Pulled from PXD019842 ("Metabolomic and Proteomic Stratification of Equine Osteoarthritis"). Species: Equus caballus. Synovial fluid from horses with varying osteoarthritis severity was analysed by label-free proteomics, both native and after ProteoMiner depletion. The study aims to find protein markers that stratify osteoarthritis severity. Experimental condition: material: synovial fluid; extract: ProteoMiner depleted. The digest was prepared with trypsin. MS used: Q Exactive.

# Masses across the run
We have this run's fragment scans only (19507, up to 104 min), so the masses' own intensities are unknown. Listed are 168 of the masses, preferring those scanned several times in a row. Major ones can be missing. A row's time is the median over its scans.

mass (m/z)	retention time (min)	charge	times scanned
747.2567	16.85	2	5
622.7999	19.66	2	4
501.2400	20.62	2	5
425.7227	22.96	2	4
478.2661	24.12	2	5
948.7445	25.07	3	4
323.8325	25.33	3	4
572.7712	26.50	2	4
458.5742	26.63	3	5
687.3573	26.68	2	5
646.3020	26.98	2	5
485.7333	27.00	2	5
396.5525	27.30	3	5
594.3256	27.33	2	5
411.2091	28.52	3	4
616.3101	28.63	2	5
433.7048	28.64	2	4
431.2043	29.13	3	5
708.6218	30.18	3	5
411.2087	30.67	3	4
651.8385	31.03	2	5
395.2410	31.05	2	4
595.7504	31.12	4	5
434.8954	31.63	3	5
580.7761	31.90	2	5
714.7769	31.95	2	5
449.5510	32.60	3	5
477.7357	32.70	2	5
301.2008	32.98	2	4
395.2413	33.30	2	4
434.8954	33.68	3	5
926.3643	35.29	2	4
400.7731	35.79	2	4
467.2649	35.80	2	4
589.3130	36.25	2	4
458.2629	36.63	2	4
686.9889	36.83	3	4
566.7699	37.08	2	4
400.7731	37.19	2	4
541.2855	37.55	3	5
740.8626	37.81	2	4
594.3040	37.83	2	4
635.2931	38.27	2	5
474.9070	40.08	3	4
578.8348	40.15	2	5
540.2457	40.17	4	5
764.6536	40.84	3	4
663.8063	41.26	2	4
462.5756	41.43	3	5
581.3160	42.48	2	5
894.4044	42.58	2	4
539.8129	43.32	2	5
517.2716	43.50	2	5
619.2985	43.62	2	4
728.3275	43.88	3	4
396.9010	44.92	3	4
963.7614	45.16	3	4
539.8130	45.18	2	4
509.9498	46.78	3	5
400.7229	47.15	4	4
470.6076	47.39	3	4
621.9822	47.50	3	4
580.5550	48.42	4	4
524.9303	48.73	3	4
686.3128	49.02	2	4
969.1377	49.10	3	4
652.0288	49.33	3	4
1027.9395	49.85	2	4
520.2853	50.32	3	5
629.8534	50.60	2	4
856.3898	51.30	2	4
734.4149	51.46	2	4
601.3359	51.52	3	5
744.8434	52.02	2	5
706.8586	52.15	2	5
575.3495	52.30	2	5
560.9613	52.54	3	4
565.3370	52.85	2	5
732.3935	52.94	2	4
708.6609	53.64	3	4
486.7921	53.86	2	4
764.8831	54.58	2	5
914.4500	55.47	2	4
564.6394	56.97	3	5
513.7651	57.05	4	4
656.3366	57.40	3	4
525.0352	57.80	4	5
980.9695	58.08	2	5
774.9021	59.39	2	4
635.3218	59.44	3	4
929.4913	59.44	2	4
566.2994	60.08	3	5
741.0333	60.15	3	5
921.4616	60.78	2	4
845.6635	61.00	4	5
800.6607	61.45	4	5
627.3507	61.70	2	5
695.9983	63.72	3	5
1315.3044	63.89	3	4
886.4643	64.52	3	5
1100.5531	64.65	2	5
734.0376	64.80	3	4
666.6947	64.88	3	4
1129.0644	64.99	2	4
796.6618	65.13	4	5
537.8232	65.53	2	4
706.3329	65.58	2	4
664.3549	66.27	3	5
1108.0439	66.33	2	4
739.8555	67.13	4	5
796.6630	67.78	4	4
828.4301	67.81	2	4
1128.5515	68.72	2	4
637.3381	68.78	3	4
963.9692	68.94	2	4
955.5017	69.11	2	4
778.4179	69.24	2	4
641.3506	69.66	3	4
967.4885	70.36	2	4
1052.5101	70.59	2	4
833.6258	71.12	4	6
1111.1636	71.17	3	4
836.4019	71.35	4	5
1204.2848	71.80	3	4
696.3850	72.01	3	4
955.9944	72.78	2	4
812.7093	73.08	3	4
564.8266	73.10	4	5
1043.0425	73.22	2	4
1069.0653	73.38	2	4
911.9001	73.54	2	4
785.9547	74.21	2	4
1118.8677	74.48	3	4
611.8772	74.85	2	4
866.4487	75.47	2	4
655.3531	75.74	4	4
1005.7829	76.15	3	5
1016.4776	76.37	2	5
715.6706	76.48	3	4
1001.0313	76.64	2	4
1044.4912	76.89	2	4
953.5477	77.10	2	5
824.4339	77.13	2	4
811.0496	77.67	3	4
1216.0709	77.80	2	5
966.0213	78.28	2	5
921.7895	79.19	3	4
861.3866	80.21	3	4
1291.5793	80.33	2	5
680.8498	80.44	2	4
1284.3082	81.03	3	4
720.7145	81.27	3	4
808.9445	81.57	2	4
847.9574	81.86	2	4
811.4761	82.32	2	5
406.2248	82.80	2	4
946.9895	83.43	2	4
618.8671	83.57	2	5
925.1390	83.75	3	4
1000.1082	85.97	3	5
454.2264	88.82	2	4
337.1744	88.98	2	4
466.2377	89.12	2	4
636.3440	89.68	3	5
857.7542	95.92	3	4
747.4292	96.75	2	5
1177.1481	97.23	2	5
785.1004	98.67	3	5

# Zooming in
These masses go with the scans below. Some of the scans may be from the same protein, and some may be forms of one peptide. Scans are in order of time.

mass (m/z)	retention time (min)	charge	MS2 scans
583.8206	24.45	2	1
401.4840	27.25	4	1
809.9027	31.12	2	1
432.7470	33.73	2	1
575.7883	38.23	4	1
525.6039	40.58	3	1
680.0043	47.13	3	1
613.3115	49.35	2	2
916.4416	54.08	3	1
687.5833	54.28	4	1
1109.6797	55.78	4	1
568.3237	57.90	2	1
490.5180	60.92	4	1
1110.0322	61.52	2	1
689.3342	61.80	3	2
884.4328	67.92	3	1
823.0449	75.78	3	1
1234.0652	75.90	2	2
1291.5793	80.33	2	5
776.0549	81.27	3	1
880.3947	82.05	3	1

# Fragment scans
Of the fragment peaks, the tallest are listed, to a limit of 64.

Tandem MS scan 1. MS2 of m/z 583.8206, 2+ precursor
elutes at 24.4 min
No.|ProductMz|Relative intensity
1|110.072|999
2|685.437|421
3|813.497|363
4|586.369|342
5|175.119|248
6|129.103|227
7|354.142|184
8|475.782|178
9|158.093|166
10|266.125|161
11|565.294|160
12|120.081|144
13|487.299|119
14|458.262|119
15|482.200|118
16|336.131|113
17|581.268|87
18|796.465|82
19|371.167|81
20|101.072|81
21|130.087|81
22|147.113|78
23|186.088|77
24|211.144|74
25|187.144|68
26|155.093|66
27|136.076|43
Candidate sequences:
1. SEHQVVAVAAR (99%)
From: Trans-1,2-dihydrobenzene-1,2-diol dehydrogenase (DHDH, A0A5F5PQ51)
Peak labels: 101.072 (Imm-Q), 110.072 (Imm-H), 158.093 (y1-NH3), 175.119 (y1), 266.125 (internal-HQ), 336.131 (b3-H2O), 354.142 (b3), 475.782 (y9 2+), 482.200 (b4), 487.299 (y5), 581.268 (b5), 586.369 (y6), 685.437 (y7), 796.465 (y8-NH3), 813.497 (y8)

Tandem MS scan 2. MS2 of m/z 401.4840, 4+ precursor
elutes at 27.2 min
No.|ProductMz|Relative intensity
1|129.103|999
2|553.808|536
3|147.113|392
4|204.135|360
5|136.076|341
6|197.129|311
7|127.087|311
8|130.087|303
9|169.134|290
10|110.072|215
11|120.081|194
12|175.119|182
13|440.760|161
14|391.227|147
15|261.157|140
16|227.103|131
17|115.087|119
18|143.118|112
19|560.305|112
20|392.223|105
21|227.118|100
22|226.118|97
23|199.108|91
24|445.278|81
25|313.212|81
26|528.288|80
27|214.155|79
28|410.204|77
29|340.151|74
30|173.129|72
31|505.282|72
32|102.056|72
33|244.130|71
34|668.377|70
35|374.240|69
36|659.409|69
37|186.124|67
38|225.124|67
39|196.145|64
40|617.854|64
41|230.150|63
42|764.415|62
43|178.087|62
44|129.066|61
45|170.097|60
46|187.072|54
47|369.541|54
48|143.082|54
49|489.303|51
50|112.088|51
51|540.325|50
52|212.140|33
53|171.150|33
Candidate sequences:
1. PVATKPEVPRPQGAR (99%)
From: Collagen alpha-3(VI) chain (COL6A3, A0A5F5PTP6)
Peak labels: 102.056 (Imm-E), 112.088 (Imm-R-NH3), 169.134 (a2), 175.119 (y1), 197.129 (b2), 261.157 (y7 3+), 369.541 (y10 3+), 391.227 (y7 2+), 440.760 (y8 2+), 505.282 (y9 2+), 528.288 (y5), 553.808 (y10 2+), 617.854 (y11 2+), 668.377 (y12 2+), 764.415 (y7-NH3)

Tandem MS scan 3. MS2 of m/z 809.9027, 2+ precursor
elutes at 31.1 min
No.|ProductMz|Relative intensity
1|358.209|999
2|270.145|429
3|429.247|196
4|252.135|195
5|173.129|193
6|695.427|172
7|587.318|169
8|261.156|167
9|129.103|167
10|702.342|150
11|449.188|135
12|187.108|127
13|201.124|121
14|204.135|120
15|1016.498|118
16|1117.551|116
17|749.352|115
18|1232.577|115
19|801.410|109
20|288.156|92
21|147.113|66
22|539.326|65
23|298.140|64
Candidate sequences:
1. VSTVDTSQVDGTAPGGK (99%)
From: Protein 4.1 (EPB41L1, A0A3Q2HZN8)
Peak labels: 129.103 (y1-H2O), 147.113 (y1), 173.129 (internal-TV-CO), 187.108 (b2), 201.124 (internal-TV), 204.135 (y2), 261.156 (y3), 270.145 (b3-H2O), 288.156 (b3), 358.209 (y4), 429.247 (y5), 587.318 (y7), 702.342 (y8), 801.410 (y9), 1016.498 (y11), 1117.551 (y12), 1232.577 (y13)

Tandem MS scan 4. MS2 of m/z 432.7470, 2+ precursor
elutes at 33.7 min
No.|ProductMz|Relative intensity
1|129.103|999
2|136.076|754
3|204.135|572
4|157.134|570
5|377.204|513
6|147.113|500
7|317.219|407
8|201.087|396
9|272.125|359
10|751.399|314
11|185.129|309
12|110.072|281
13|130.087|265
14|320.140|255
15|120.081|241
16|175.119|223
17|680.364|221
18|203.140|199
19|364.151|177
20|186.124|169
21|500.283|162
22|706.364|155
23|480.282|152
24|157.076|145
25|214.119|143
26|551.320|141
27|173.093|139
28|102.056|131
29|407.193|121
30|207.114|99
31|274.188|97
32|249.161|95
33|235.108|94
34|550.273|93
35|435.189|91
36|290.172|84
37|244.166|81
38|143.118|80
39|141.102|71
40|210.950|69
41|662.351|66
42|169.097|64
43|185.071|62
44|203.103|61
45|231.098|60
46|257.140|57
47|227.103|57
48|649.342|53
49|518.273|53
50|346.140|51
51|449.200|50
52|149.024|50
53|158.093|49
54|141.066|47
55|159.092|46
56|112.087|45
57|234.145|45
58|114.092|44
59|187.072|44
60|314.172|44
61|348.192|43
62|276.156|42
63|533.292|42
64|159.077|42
Candidate sequences:
1. IAEAYLGK (99%)
From: Heat shock cognate 71 kDa protein (HSPA8, A2Q0Z1)
Peak labels: 102.056 (Imm-E), 129.103 (y1-H2O), 130.087 (y1-NH3), 136.076 (Imm-Y), 147.113 (y1), 157.134 (a2), 185.129 (b2), 186.124 (y2-H2O), 204.135 (y2), 272.125 (internal-AEA), 314.172 (b3), 317.219 (y3), 346.140 (internal-EAY-H2O), 348.192 (internal-AYL), 364.151 (internal-EAY), 435.189 (internal-AEAY), 480.282 (y4), 551.320 (y5), 662.351 (y6-H2O), 680.364 (y6), 751.399 (y7)

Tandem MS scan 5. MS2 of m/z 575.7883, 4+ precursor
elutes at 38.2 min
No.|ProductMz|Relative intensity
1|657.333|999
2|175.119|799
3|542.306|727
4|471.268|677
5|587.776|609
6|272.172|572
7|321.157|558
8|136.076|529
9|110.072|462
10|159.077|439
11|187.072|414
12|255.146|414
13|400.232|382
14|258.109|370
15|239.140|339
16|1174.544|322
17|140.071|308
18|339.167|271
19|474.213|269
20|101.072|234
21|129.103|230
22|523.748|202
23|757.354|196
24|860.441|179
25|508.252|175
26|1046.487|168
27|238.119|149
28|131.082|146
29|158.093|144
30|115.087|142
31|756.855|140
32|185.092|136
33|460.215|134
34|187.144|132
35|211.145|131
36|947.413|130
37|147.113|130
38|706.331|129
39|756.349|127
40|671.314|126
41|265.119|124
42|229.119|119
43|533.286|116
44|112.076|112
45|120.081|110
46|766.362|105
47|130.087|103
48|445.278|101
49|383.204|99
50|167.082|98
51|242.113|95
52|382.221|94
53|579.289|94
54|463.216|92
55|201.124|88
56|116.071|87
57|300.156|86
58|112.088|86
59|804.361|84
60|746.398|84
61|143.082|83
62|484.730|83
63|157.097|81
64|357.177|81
Candidate sequences:
1. DAALHAAC[Carbamidomethyl]HVQPSATLDAAQPR (99%)
From: Superoxide dismutase [Cu-Zn] (SOD3, A0A9L0SUY6)
Peak labels: 101.072 (Imm-Q), 110.072 (Imm-H), 112.088 (Imm-R-NH3), 115.087 (internal-AA-CO), 143.082 (internal-AA), 157.097 (internal-PS-CO), 158.093 (y1-NH3), 159.077 (a2), 167.082 (internal-PS-H2O), 175.119 (y1), 185.092 (internal-PS), 187.072 (b2), 201.124 (internal-LD-CO), 229.119 (internal-LD), 255.146 (y2-NH3), 258.109 (b3), 272.172 (y2), 300.156 (internal-LDA), 357.177 (internal-PSAT), 382.221 (y3-H2O), 383.204 (y3-NH3), 400.232 (y3), 471.268 (y4), 474.213 (b9 2+), 508.252 (b5), 523.748 (b10 2+), 542.306 (y5), 579.289 (b6), 587.776 (b11 2+), 657.333 (y6), 706.331 (b14-H2O 2+), 756.855 (b15-H2O 2+), 757.354 (b15-NH3 2+), 947.413 (b9), 1046.487 (b10), 1174.544 (b11)

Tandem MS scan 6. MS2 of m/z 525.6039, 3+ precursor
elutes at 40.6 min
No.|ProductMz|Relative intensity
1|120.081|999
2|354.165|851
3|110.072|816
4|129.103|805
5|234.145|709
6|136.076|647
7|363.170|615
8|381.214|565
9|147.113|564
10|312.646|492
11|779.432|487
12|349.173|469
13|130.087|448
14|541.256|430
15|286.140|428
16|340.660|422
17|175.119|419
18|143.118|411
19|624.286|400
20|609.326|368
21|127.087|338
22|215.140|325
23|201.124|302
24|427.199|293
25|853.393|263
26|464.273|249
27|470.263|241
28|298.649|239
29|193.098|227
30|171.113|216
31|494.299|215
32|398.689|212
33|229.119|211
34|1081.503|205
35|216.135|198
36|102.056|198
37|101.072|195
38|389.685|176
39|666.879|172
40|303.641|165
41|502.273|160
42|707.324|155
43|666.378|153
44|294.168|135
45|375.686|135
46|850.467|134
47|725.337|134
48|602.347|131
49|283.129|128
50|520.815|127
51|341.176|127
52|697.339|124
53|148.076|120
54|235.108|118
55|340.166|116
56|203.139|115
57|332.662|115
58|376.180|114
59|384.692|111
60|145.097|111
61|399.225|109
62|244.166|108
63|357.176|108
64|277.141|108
Candidate sequences:
1. HRESNTAGIDIFSK (99%)
From: Chloride intracellular channel protein (CLIC5, A0A3Q2I8W6)
Peak labels: 102.056 (Imm-E), 110.072 (Imm-H), 120.081 (Imm-F), 129.103 (y1-H2O), 130.087 (y1-NH3), 143.118 (internal-GI-CO), 147.113 (y1), 171.113 (internal-GI), 201.124 (internal-ID-CO), 216.135 (y2-H2O), 229.119 (internal-ID), 234.145 (y2), 235.108 (internal-FS), 277.141 (b2-NH3), 286.140 (internal-GID), 294.168 (b2), 303.641 (b5-H2O 2+), 312.646 (b5 2+), 354.165 (b6-H2O 2+), 357.176 (internal-AGID), 363.170 (b6 2+), 381.214 (y3), 389.685 (b7-H2O 2+), 398.689 (b7 2+), 399.225 (internal-GIDI), 427.199 (b8 2+), 494.299 (y4), 541.256 (b10 2+), 609.326 (y5), 624.286 (b5), 697.339 (a6), 707.324 (b6-H2O), 725.337 (b6), 779.432 (y7), 850.467 (y8), 853.393 (b8), 1081.503 (b10)

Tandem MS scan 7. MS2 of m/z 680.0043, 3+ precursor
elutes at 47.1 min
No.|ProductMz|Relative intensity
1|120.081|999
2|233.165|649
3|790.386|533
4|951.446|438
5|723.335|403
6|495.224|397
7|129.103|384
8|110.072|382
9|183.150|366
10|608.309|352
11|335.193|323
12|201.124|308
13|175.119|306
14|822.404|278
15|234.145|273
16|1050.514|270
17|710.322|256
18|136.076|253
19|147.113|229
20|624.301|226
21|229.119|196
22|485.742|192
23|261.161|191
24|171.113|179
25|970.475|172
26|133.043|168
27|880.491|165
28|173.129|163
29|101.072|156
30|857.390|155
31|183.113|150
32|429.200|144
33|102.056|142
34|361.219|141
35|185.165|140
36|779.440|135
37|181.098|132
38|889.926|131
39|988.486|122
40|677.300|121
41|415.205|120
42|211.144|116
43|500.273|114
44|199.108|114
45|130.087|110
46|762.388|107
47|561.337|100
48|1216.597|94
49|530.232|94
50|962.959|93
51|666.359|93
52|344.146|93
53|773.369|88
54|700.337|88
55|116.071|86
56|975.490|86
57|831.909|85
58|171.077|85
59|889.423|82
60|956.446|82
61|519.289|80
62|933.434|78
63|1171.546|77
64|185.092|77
Candidate sequences:
1. IFDSRGNPTVEVDLC[Carbamidomethyl]TSK (99%)
From: phosphopyruvate hydratase (ENO1, A0A3Q2IEM4)
Peak labels: 102.056 (Imm-E), 120.081 (Imm-F), 129.103 (y1-H2O), 130.087 (y1-NH3), 133.043 (Imm-C(cam)), 147.113 (y1), 171.113 (internal-PT-CO), 173.129 (internal-TV-CO), 181.098 (internal-PT-H2O), 183.113 (internal-TV-H2O), 199.108 (internal-PT), 201.124 (internal-TV), 229.119 (internal-VE), 233.165 (a2), 234.145 (y2), 261.161 (b2), 335.193 (y3), 344.146 (internal-EVD), 415.205 (internal-SRGN), 485.742 (b9-H2O 2+), 495.224 (y4), 608.309 (y5), 723.335 (y6), 762.388 (a7), 790.386 (b7), 822.404 (y7), 831.909 (y15 2+), 889.423 (y16 2+), 889.926 (y16 2+ isotope), 933.434 (y8-H2O), 951.446 (y8), 962.959 (y17 2+), 970.475 (b9-H2O), 988.486 (b9), 1050.514 (y9), 1216.597 (b11)

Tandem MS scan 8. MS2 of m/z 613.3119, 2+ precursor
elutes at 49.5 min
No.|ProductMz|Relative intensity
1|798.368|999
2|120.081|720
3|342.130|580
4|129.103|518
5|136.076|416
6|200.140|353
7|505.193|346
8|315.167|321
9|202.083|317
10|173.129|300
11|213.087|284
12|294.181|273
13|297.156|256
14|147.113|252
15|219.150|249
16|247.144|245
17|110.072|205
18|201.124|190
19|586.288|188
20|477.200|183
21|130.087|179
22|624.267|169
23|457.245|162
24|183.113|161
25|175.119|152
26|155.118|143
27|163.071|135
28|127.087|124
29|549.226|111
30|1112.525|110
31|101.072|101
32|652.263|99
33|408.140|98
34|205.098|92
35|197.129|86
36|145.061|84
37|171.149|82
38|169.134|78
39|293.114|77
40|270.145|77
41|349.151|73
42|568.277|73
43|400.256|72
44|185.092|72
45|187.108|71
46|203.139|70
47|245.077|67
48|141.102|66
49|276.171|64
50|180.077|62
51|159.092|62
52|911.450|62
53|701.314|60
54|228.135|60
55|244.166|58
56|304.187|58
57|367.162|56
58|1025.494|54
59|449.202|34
Candidate sequences:
1. ISNIPDEYFK (99%)
From: Lumican (LUM, A0A9L0T021)
Peak labels: 120.081 (Imm-F), 129.103 (y1-H2O), 130.087 (y1-NH3), 136.076 (Imm-Y), 147.113 (y1), 173.129 (a2), 183.113 (b2-H2O), 185.092 (internal-PD-CO), 200.140 (internal-NI-CO), 201.124 (b2), 202.083 (internal-SN), 213.087 (internal-PD), 228.135 (internal-NI), 245.077 (internal-DE), 276.171 (y2-H2O), 293.114 (internal-EY), 294.181 (y2), 297.156 (b3-H2O), 315.167 (b3), 342.130 (internal-PDE), 408.140 (internal-DEY), 457.245 (y3), 505.193 (internal-PDEY), 568.277 (y4-H2O), 586.288 (y4), 652.263 (internal-PDEYF), 701.314 (y5), 798.368 (y6), 911.450 (y7), 1025.494 (y8), 1112.525 (y9)

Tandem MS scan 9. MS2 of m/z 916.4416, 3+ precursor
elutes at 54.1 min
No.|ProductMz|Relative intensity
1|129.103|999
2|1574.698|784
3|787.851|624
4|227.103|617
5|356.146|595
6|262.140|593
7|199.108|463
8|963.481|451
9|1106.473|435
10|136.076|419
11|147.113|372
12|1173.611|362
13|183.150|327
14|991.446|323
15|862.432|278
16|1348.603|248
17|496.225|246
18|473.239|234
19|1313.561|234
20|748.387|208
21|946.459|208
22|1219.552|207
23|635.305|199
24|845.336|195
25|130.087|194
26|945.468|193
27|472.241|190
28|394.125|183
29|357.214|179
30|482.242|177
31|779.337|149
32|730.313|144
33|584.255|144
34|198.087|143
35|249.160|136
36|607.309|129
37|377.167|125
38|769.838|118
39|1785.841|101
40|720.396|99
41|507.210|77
Candidate sequences:
1. KLDDYLNTPLPEEIDANTRGDDDK (99%)
From: Chloride intracellular channel protein (CLIC5, A0A3Q2I8W6)
Peak labels: 129.103 (y1-H2O), 130.087 (y1-NH3), 136.076 (Imm-Y), 147.113 (y1), 199.108 (internal-TP), 227.103 (internal-PE), 262.140 (y2), 356.146 (internal-PEE), 357.214 (b3), 377.167 (y3), 394.125 (internal-DDY), 472.241 (b4), 473.239 (b8-H2O 2+), 482.242 (b8 2+), 496.225 (y9 2+), 507.210 (internal-LDDY), 584.255 (internal-PEEID), 607.309 (a5), 635.305 (b5), 720.396 (a6), 730.313 (y13-H2O 2+), 748.387 (b6), 779.337 (y14-NH3 2+), 787.851 (y14 2+), 862.432 (b7), 945.468 (b8-H2O), 946.459 (b8-NH3), 963.481 (b8), 991.446 (y9), 1106.473 (y10), 1173.611 (b10), 1219.552 (y11), 1348.603 (y12), 1574.698 (y14)

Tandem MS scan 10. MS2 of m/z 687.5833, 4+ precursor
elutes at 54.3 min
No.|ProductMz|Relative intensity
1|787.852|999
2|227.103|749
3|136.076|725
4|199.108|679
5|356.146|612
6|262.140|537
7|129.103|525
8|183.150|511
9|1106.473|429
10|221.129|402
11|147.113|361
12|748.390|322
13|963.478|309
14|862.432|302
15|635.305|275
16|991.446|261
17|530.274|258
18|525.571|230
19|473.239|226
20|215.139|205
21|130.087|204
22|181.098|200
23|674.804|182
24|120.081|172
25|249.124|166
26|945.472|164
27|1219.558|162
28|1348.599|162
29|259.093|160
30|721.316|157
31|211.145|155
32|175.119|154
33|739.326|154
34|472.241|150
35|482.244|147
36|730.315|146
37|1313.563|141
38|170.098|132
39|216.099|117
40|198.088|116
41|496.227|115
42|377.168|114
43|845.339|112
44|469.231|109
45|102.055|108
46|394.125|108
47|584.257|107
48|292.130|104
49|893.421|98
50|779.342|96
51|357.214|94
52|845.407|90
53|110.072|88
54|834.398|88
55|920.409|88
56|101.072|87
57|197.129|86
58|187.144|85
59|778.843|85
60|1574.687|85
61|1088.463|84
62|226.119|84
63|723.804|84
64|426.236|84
The same neutral mass as scan 9, at another charge and at about the same time. Shared peaks include scan 9's y3, y9, y9 2+, y10, y11, y12, y14 and y14 2+.
Candidate sequences:
1. KLDDYLNTPLPEEIDANTRGDDDK (99%)
From: Chloride intracellular channel protein (CLIC5, A0A3Q2I8W6)
Peak labels: 102.055 (Imm-E), 129.103 (y1-H2O), 130.087 (y1-NH3), 136.076 (Imm-Y), 147.113 (y1), 181.098 (internal-TP-H2O), 183.150 (internal-PL-CO), 198.088 (internal-NT-H2O), 199.108 (internal-TP), 211.145 (internal-PL), 216.099 (internal-NT), 227.103 (internal-PE), 259.093 (internal-EE), 262.140 (y2), 356.146 (internal-PEE), 357.214 (b3), 377.168 (y3), 394.125 (internal-DDY), 426.236 (internal-LNTP), 469.231 (internal-LPEE), 472.241 (b4), 473.239 (b8-H2O 2+), 482.244 (b8 2+), 496.227 (y9 2+), 525.571 (y14 3+), 584.257 (internal-PEEID), 635.305 (b5), 674.804 (y12 2+), 730.315 (y13-H2O 2+), 739.326 (y13 2+), 748.390 (b6), 778.843 (y14-H2O 2+), 779.342 (y14-NH3 2+), 787.852 (y14 2+), 845.407 (b7-NH3), 862.432 (b7), 920.409 (y8), 945.472 (b8-H2O), 963.478 (b8), 991.446 (y9), 1088.463 (y10-H2O), 1106.473 (y10), 1219.558 (y11), 1348.599 (y12), 1574.687 (y14)

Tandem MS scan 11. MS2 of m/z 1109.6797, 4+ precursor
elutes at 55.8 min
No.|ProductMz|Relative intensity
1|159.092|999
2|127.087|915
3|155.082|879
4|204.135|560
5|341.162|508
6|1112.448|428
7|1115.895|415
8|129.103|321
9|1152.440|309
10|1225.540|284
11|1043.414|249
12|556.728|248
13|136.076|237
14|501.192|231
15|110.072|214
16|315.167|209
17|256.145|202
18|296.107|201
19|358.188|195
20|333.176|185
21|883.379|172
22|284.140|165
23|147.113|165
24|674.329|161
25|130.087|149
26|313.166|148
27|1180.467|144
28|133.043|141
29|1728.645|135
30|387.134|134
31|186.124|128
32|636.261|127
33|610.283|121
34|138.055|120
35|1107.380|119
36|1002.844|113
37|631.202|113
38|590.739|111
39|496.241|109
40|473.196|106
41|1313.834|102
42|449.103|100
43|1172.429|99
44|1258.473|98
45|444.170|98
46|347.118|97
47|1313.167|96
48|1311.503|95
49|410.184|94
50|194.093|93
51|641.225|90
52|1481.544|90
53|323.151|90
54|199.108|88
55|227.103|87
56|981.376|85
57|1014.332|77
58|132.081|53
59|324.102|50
Candidate sequences:
1. GPWC[Carbamidomethyl]YTTDPGTRFDYC[Carbamidomethyl]DIPEC[Carbamidomethyl]EDEC[Carbamidomethyl]MHC[Carbamidomethyl]SGENYEGK (90%)
From: Plasminogen (PLG, A0A9L0SQ87)
Peak labels: 110.072 (Imm-H), 127.087 (a2), 129.103 (y1-H2O), 130.087 (y1-NH3), 133.043 (Imm-C(cam)), 136.076 (Imm-Y), 147.113 (y1), 155.082 (b2), 159.092 (Imm-W), 186.124 (y2-H2O), 199.108 (internal-PE-CO), 204.135 (y2), 227.103 (internal-PE), 256.145 (internal-PW-CO), 284.140 (internal-PW), 296.107 (internal-C[Carbamidomethyl]Y-CO), 313.166 (a3), 315.167 (y3-H2O), 323.151 (b3-H2O), 324.102 (internal-C[Carbamidomethyl]Y), 333.176 (y3), 341.162 (b3), 347.118 (internal-WC[Carbamidomethyl]), 387.134 (internal-PEC[Carbamidomethyl]), 444.170 (internal-PWC[Carbamidomethyl]), 473.196 (a4), 496.241 (y4), 501.192 (b4), 590.739 (y10 2+), 610.283 (y5), 631.202 (internal-PEC[Carbamidomethyl]ED), 674.329 (internal-PGTRFD), 883.379 (y8), 981.376 (b8), 1002.844 (y16 2+), 1043.414 (y9), 1107.380 (y18-NH3 2+), 1115.895 (y18 2+), 1152.440 (y28 3+), 1172.429 (y19 2+), 1180.467 (y10), 1311.503 (y11)

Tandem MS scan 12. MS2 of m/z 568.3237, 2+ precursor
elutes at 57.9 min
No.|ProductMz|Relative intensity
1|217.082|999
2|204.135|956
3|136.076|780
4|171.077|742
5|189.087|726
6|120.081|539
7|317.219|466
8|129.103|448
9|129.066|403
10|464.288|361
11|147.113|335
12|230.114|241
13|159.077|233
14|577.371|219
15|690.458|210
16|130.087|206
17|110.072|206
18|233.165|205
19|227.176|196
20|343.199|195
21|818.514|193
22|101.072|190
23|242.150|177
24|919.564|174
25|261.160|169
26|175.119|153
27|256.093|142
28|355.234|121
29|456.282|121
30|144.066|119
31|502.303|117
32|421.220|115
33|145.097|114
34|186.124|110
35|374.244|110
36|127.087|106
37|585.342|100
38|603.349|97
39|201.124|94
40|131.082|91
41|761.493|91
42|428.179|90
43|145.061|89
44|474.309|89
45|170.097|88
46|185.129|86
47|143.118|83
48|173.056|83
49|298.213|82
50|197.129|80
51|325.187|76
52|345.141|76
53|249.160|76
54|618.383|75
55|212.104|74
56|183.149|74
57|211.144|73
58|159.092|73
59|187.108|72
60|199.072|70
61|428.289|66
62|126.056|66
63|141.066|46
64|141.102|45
Candidate sequences:
1. TDTGALLFIGK (99%)
From: Serpin family F member 1 (SERPINF1, A0A9L0TIY3)
Peak labels: 101.072 (internal-GA-CO), 120.081 (Imm-F), 129.066 (internal-GA), 129.103 (y1-H2O), 130.087 (y1-NH3), 131.082 (internal-TG-CO), 141.066 (internal-TG-H2O), 147.113 (y1), 159.077 (internal-TG), 185.129 (internal-AL), 186.124 (y2-H2O), 187.108 (y2-NH3), 189.087 (a2), 199.072 (b2-H2O), 204.135 (y2), 212.104 (internal-TGA-H2O), 217.082 (b2), 227.176 (internal-LL), 230.114 (internal-TGA), 233.165 (internal-LF-CO), 242.150 (internal-GAL), 261.160 (internal-LF), 298.213 (internal-ALL), 317.219 (y3), 343.199 (internal-TGAL), 345.141 (internal-DTGA), 355.234 (internal-GALL), 374.244 (internal-LLF), 428.179 (b5-H2O), 464.288 (y4), 577.371 (y5), 690.458 (y6), 761.493 (y7), 818.514 (y8), 919.564 (y9)

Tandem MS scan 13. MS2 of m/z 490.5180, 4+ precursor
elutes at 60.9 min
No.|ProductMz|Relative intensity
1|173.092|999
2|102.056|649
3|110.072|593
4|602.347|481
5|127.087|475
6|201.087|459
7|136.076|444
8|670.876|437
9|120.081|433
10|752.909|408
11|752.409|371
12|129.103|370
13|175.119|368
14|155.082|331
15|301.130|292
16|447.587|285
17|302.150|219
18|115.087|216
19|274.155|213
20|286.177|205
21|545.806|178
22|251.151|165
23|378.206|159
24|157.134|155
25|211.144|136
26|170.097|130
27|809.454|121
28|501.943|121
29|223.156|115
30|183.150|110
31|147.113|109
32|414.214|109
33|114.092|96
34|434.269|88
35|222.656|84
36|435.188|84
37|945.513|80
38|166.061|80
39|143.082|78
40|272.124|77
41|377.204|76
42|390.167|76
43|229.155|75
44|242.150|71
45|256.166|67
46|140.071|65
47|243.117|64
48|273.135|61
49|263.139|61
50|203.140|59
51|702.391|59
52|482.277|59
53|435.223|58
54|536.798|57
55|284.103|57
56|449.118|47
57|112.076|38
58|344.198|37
Candidate sequences:
1. AEAAIYHLQLFEELRR (99%)
From: Pyruvate kinase (PKM, A0A3Q2I196)
Peak labels: 102.056 (Imm-E), 110.072 (Imm-H), 115.087 (internal-AA-CO), 120.081 (Imm-F), 136.076 (Imm-Y), 143.082 (internal-AA), 173.092 (a2), 175.119 (y1), 201.087 (b2), 222.656 (y3 2+), 223.156 (internal-HL-CO), 242.150 (internal-LQ), 251.151 (internal-HL), 256.166 (internal-AAI), 272.124 (b3), 273.135 (internal-YH-CO), 301.130 (internal-YH), 414.214 (internal-IYH), 447.587 (y10 3+), 501.943 (y11 3+), 536.798 (y8-H2O 2+), 545.806 (y8 2+), 602.347 (y9 2+), 670.876 (y10 2+), 702.391 (y5), 752.409 (y11 2+), 752.909 (y11 2+ isotope), 945.513 (y7-NH3)

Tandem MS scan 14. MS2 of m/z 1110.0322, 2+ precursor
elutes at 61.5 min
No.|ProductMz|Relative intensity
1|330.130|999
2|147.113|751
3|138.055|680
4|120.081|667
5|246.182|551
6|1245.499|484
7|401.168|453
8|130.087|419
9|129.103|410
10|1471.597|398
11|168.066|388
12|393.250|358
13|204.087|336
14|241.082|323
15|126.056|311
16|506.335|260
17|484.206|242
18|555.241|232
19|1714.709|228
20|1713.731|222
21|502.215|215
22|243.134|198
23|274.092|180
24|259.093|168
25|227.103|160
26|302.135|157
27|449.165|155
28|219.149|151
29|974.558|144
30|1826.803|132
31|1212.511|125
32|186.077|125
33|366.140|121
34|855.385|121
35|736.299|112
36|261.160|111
Candidate sequences:
1. [Acetyl]-TDAATANGDDRDPEIELFVK (99%)
From: Chloride intracellular channel protein (CLIC5, A0A3Q2I8W6)
Peak labels: 120.081 (Imm-F), 129.103 (y1-H2O), 130.087 (y1-NH3), 147.113 (y1), 227.103 (internal-PE), 241.082 (b2-H2O), 243.134 (internal-EI), 246.182 (y2), 259.093 (b2), 261.160 (internal-LF), 302.135 (a3), 330.130 (b3), 393.250 (y3), 401.168 (b4), 484.206 (b5-H2O), 502.215 (b5), 506.335 (y4), 555.241 (b6-H2O), 736.299 (b14 2+), 974.558 (y8), 1245.499 (b12), 1471.597 (b14), 1713.731 (b16), 1826.803 (b17)

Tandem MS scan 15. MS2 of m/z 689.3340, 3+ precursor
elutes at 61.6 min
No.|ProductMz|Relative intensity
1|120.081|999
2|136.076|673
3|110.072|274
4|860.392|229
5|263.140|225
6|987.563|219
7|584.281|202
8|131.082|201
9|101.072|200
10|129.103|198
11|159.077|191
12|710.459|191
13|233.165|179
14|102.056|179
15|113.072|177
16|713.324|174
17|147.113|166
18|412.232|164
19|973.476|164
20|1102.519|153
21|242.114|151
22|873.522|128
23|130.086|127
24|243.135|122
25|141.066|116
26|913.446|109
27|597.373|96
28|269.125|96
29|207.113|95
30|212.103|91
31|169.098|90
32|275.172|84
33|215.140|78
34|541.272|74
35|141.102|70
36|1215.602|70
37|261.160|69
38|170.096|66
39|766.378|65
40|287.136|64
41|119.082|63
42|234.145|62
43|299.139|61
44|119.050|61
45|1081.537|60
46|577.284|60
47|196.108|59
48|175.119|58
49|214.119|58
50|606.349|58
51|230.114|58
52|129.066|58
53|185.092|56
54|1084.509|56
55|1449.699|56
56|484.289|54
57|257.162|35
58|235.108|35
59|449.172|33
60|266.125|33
Candidate sequences:
1. GTTGTQASFLELFEGDHQK (99%)
From: Adenylosuccinate lyase (K9K2I6)
Peak labels: 101.072 (Imm-Q), 102.056 (Imm-E), 110.072 (Imm-H), 120.081 (Imm-F), 129.103 (y1-H2O), 130.086 (y1-NH3), 131.082 (a2), 141.066 (b2-H2O), 147.113 (y1), 159.077 (b2), 207.113 (internal-SF-CO), 212.103 (internal-TQ-H2O), 215.140 (internal-LE-CO), 230.114 (internal-TQ), 233.165 (internal-FL-CO), 235.108 (internal-SF), 242.114 (b3-H2O), 243.135 (internal-LE), 257.162 (y2-H2O), 261.160 (internal-FL), 266.125 (internal-HQ), 269.125 (internal-GTQ-H2O), 275.172 (y2), 287.136 (internal-GTQ), 299.139 (b4-H2O), 412.232 (y3), 584.281 (y5), 713.324 (y6), 860.392 (y7), 973.476 (y8), 1084.509 (y9-H2O), 1102.519 (y9), 1215.602 (y10), 1449.699 (y12)
Probably mixed in: VRVELLYNPAFC[Carbamidomethyl]SLATSK/3 at m/z 690.04, with 234.145 (y2), 484.289 (b4), 597.373 (b5), 606.349 (y6), 710.459 (b6), 766.378 (y7), 873.522 (b7), 913.446 (y8), 987.563 (b8), 1081.537 (y10)

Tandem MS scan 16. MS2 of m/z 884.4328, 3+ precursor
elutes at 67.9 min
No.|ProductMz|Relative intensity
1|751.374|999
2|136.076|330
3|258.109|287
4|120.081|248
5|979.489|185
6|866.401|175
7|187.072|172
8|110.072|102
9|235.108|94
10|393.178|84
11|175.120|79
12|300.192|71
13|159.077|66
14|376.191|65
Candidate sequences:
1. ADAYFSPIHSQLDQVLDPSSFTGR (90%)
From: Adenylosuccinate lyase (K9K2I6)
Peak labels: 110.072 (Imm-H), 120.081 (Imm-F), 136.076 (Imm-Y), 159.077 (a2), 175.120 (y1), 187.072 (b2), 235.108 (internal-AY), 258.109 (b3), 376.191 (y7 2+), 393.178 (internal-SFTG), 751.374 (y7), 866.401 (y8), 979.489 (y9)

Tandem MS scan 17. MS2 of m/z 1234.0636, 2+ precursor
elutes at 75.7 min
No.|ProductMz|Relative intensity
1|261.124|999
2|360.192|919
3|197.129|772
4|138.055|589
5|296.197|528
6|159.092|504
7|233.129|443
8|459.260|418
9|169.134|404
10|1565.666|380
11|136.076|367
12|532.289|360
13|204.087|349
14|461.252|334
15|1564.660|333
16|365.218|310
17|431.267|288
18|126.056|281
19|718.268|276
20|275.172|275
Candidate sequences:
1. YPVVSIEDPFDQDDWEAWQK (90%)
From: phosphopyruvate hydratase (ENO1, A0A3Q2IEM4)
Peak labels: 136.076 (Imm-Y), 159.092 (Imm-W), 169.134 (internal-PV-CO), 197.129 (internal-PV), 233.129 (a2), 261.124 (b2), 275.172 (y2), 296.197 (internal-PVV), 360.192 (b3), 431.267 (a4), 459.260 (b4), 461.252 (y3), 532.289 (y4), 718.268 (internal-PFDQDD), 1564.660 (y12), 1565.666 (y12 isotope)

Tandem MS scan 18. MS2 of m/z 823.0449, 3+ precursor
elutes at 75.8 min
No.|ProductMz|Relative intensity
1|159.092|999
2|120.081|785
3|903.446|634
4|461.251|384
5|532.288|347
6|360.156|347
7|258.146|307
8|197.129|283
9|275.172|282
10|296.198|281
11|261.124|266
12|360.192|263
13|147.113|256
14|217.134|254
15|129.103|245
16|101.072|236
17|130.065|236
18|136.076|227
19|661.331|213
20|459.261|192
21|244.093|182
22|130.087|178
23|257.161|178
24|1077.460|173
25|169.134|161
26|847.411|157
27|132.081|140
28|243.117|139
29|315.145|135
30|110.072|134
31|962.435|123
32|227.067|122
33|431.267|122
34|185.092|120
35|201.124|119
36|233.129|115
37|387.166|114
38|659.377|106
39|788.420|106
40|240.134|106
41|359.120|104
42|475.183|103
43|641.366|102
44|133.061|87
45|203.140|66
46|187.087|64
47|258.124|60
Same neutral mass as scan 17, at another charge and at about the same time. Shared peaks include scan 17's b2, b3, b4, y2, y3 and y4.
Candidate sequences:
1. YPVVSIEDPFDQDDWEAWQK (99%)
From: phosphopyruvate hydratase (ENO1, A0A3Q2IEM4)
Peak labels: 101.072 (Imm-Q), 120.081 (Imm-F), 129.103 (y1-H2O), 130.087 (y1-NH3), 136.076 (Imm-Y), 147.113 (y1), 159.092 (Imm-W), 169.134 (internal-PV-CO), 197.129 (internal-PV), 201.124 (internal-SI), 233.129 (a2), 244.093 (internal-DQ), 257.161 (y2-H2O), 258.124 (internal-AW), 258.146 (y2-NH3), 261.124 (b2), 275.172 (y2), 296.198 (internal-PVV), 315.145 (internal-WQ), 359.120 (internal-DQD), 360.156 (internal-DPF), 360.192 (b3), 387.166 (internal-WEA), 431.267 (a4), 459.261 (b4), 461.251 (y3), 475.183 (internal-DPFD), 532.288 (y4), 641.366 (b6-H2O), 659.377 (b6), 661.331 (y5), 788.420 (b7), 847.411 (y6), 903.446 (b8), 962.435 (y7), 1077.460 (y8)

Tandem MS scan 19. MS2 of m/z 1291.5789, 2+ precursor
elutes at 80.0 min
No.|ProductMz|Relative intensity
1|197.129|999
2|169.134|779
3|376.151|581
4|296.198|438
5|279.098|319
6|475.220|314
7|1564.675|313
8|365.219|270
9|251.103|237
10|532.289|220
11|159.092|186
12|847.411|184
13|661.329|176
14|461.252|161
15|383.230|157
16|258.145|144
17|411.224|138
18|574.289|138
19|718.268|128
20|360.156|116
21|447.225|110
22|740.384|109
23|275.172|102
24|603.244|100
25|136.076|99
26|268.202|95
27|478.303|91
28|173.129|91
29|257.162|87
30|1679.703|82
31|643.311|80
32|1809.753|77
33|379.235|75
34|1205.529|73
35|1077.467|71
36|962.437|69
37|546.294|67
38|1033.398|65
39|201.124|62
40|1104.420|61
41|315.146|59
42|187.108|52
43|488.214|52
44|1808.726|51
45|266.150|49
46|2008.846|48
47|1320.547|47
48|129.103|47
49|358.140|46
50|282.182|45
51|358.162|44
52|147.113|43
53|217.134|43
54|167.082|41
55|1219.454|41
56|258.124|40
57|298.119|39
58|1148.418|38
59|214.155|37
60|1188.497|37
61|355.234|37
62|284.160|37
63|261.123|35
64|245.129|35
Against scan 18, this peptide measures about 115.03 Da heavier. The peaks in common include that scan's y1, y2, y3, y4, y6, y7 and y8. Moved by the same mass: that scan's b2 to 376.151 (b3 here), b3 to 475.220 (b4 here), b4 to 574.289 (b5 here).
Candidate sequences:
1. DYPVVSIEDPFDQDDWEAWQK (99%)
From: phosphopyruvate hydratase (ENO1, A0A3Q2IEM4)
Peak labels: 129.103 (y1-H2O), 136.076 (Imm-Y), 147.113 (y1), 159.092 (Imm-W), 169.134 (internal-PV-CO), 173.129 (internal-SI-CO), 187.108 (internal-VS), 197.129 (internal-PV), 201.124 (internal-SI), 217.134 (internal-PF-CO), 245.129 (internal-PF), 251.103 (a2), 257.162 (y2-H2O), 258.124 (internal-AW), 258.145 (y2-NH3), 261.123 (internal-YP), 275.172 (y2), 279.098 (b2), 296.198 (internal-PVV), 315.146 (internal-WQ), 358.140 (b3-H2O), 358.162 (internal-IED), 360.156 (internal-DPF), 376.151 (b3), 383.230 (internal-PVVS), 447.225 (a4), 461.252 (y3), 475.220 (b4), 488.214 (internal-PFDQ), 532.289 (y4), 546.294 (a5), 574.289 (b5), 603.244 (internal-PFDQD), 643.311 (b6-H2O), 718.268 (internal-PFDQDD), 847.411 (y6), 962.437 (y7), 1077.467 (y8), 1188.497 (y9-NH3), 1205.529 (y9), 1320.547 (y10), 1564.675 (y12), 1679.703 (y13), 2008.846 (y16)

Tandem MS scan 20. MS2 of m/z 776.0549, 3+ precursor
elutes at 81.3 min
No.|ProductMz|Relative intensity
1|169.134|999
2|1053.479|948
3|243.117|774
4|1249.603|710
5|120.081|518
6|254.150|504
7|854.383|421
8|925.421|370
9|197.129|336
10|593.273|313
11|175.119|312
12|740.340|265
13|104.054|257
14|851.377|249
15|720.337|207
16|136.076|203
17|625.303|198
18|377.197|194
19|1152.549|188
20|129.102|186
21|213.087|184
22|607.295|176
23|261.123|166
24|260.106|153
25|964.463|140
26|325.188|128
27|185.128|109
Candidate sequences:
1. LAMQEFMILPVGAANFSEAMR (99%)
From: phosphopyruvate hydratase (ENO1, A0A3Q2IEM4)
Peak labels: 104.054 (Imm-M), 120.081 (Imm-F), 169.134 (internal-PV-CO), 175.119 (y1), 185.128 (b2), 197.129 (internal-PV), 254.150 (internal-PVG), 260.106 (internal-MQ), 325.188 (internal-PVGA), 377.197 (y3), 593.273 (y5), 625.303 (y12 2+), 720.337 (b6), 740.340 (y6), 851.377 (b7), 854.383 (y7), 925.421 (y8), 964.463 (b8), 1053.479 (y10), 1152.549 (y11), 1249.603 (y12)

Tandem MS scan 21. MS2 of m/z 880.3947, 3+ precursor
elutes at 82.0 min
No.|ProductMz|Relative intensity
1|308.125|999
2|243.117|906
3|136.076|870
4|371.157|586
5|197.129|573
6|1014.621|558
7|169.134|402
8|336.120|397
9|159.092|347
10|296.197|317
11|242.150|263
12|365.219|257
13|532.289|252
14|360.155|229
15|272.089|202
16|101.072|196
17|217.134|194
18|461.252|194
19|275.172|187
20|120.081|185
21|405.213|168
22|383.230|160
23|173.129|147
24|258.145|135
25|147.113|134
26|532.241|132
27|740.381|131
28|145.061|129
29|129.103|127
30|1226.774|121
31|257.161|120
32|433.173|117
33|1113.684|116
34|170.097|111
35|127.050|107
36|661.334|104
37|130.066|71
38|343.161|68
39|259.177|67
Candidate sequences:
1. [Carbamidomethyl]-DYPVVSIEDPFDQDDWEAWQK (35%)
From: phosphopyruvate hydratase (ENO1, A0A3Q2IEM4), if the peptide is right
Peak labels: 101.072 (Imm-Q), 120.081 (Imm-F), 129.103 (y1-H2O), 136.076 (Imm-Y), 145.061 (a1), 147.113 (y1), 159.092 (Imm-W), 169.134 (internal-PV-CO), 197.129 (internal-PV), 257.161 (y2-H2O), 258.145 (y2-NH3), 275.172 (y2), 296.197 (internal-PVV), 308.125 (a2), 336.120 (b2), 360.155 (internal-DPF), 383.230 (internal-PVVS), 433.173 (b3), 461.252 (y3), 532.241 (b4), 532.289 (y4), 661.334 (y5)

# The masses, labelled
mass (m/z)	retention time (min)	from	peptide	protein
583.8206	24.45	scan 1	SEHQVVAVAAR	DHDH
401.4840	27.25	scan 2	PVATKPEVPRPQGAR	COL6A3
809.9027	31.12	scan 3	VSTVDTSQVDGTAPGGK	EPB41L1
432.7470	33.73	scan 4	IAEAYLGK	HSPA8
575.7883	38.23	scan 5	DAALHAAC[Carbamidomethyl]HVQPSATLDAAQPR	SOD3
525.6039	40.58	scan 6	HRESNTAGIDIFSK	CLIC5
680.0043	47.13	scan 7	IFDSRGNPTVEVDLC[Carbamidomethyl]TSK	ENO1
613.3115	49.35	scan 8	ISNIPDEYFK	LUM
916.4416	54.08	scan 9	KLDDYLNTPLPEEIDANTRGDDDK	CLIC5
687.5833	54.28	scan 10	KLDDYLNTPLPEEIDANTRGDDDK	CLIC5
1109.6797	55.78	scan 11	GPWC[Carbamidomethyl]YTTDPGTRFDYC[Carbamidomethyl]DIPEC[Carbamidomethyl]EDEC[Carbamidomethyl]MHC[Carbamidomethyl]SGENYEGK	PLG
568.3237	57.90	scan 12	TDTGALLFIGK	SERPINF1
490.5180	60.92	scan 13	AEAAIYHLQLFEELRR	PKM
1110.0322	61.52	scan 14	[Acetyl]-TDAATANGDDRDPEIELFVK	CLIC5
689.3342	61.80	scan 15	GTTGTQASFLELFEGDHQK	Adenylosuccinate lyase (K9K2I6)
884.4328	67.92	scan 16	ADAYFSPIHSQLDQVLDPSSFTGR	Adenylosuccinate lyase (K9K2I6)
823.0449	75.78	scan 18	YPVVSIEDPFDQDDWEAWQK	ENO1
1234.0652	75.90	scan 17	YPVVSIEDPFDQDDWEAWQK	ENO1
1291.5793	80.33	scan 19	DYPVVSIEDPFDQDDWEAWQK	ENO1
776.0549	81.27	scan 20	LAMQEFMILPVGAANFSEAMR	ENO1
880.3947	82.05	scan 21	[Carbamidomethyl]-DYPVVSIEDPFDQDDWEAWQK (only a guess)	ENO1, if the peptide is right

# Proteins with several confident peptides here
- Scans 6, 9, 10 and 14: 3 peptides of Chloride intracellular channel protein (CLIC5, A0A3Q2I8W6). These scans cover residues 2-21, 108-121 and 147-170 of its 252 residues.
- Scans 7, 17, 18, 19 and 20: 4 peptides of phosphopyruvate hydratase (ENO1, A0A3Q2IEM4). These scans cover residues 134-151, 286-306 and 409-429 of its 557 residues. Scan 21 may belong here too.
- Scans 15 and 16: 2 peptides of Adenylosuccinate lyase (K9K2I6). These scans cover residues 170-188 and 399-422 of its 454 residues.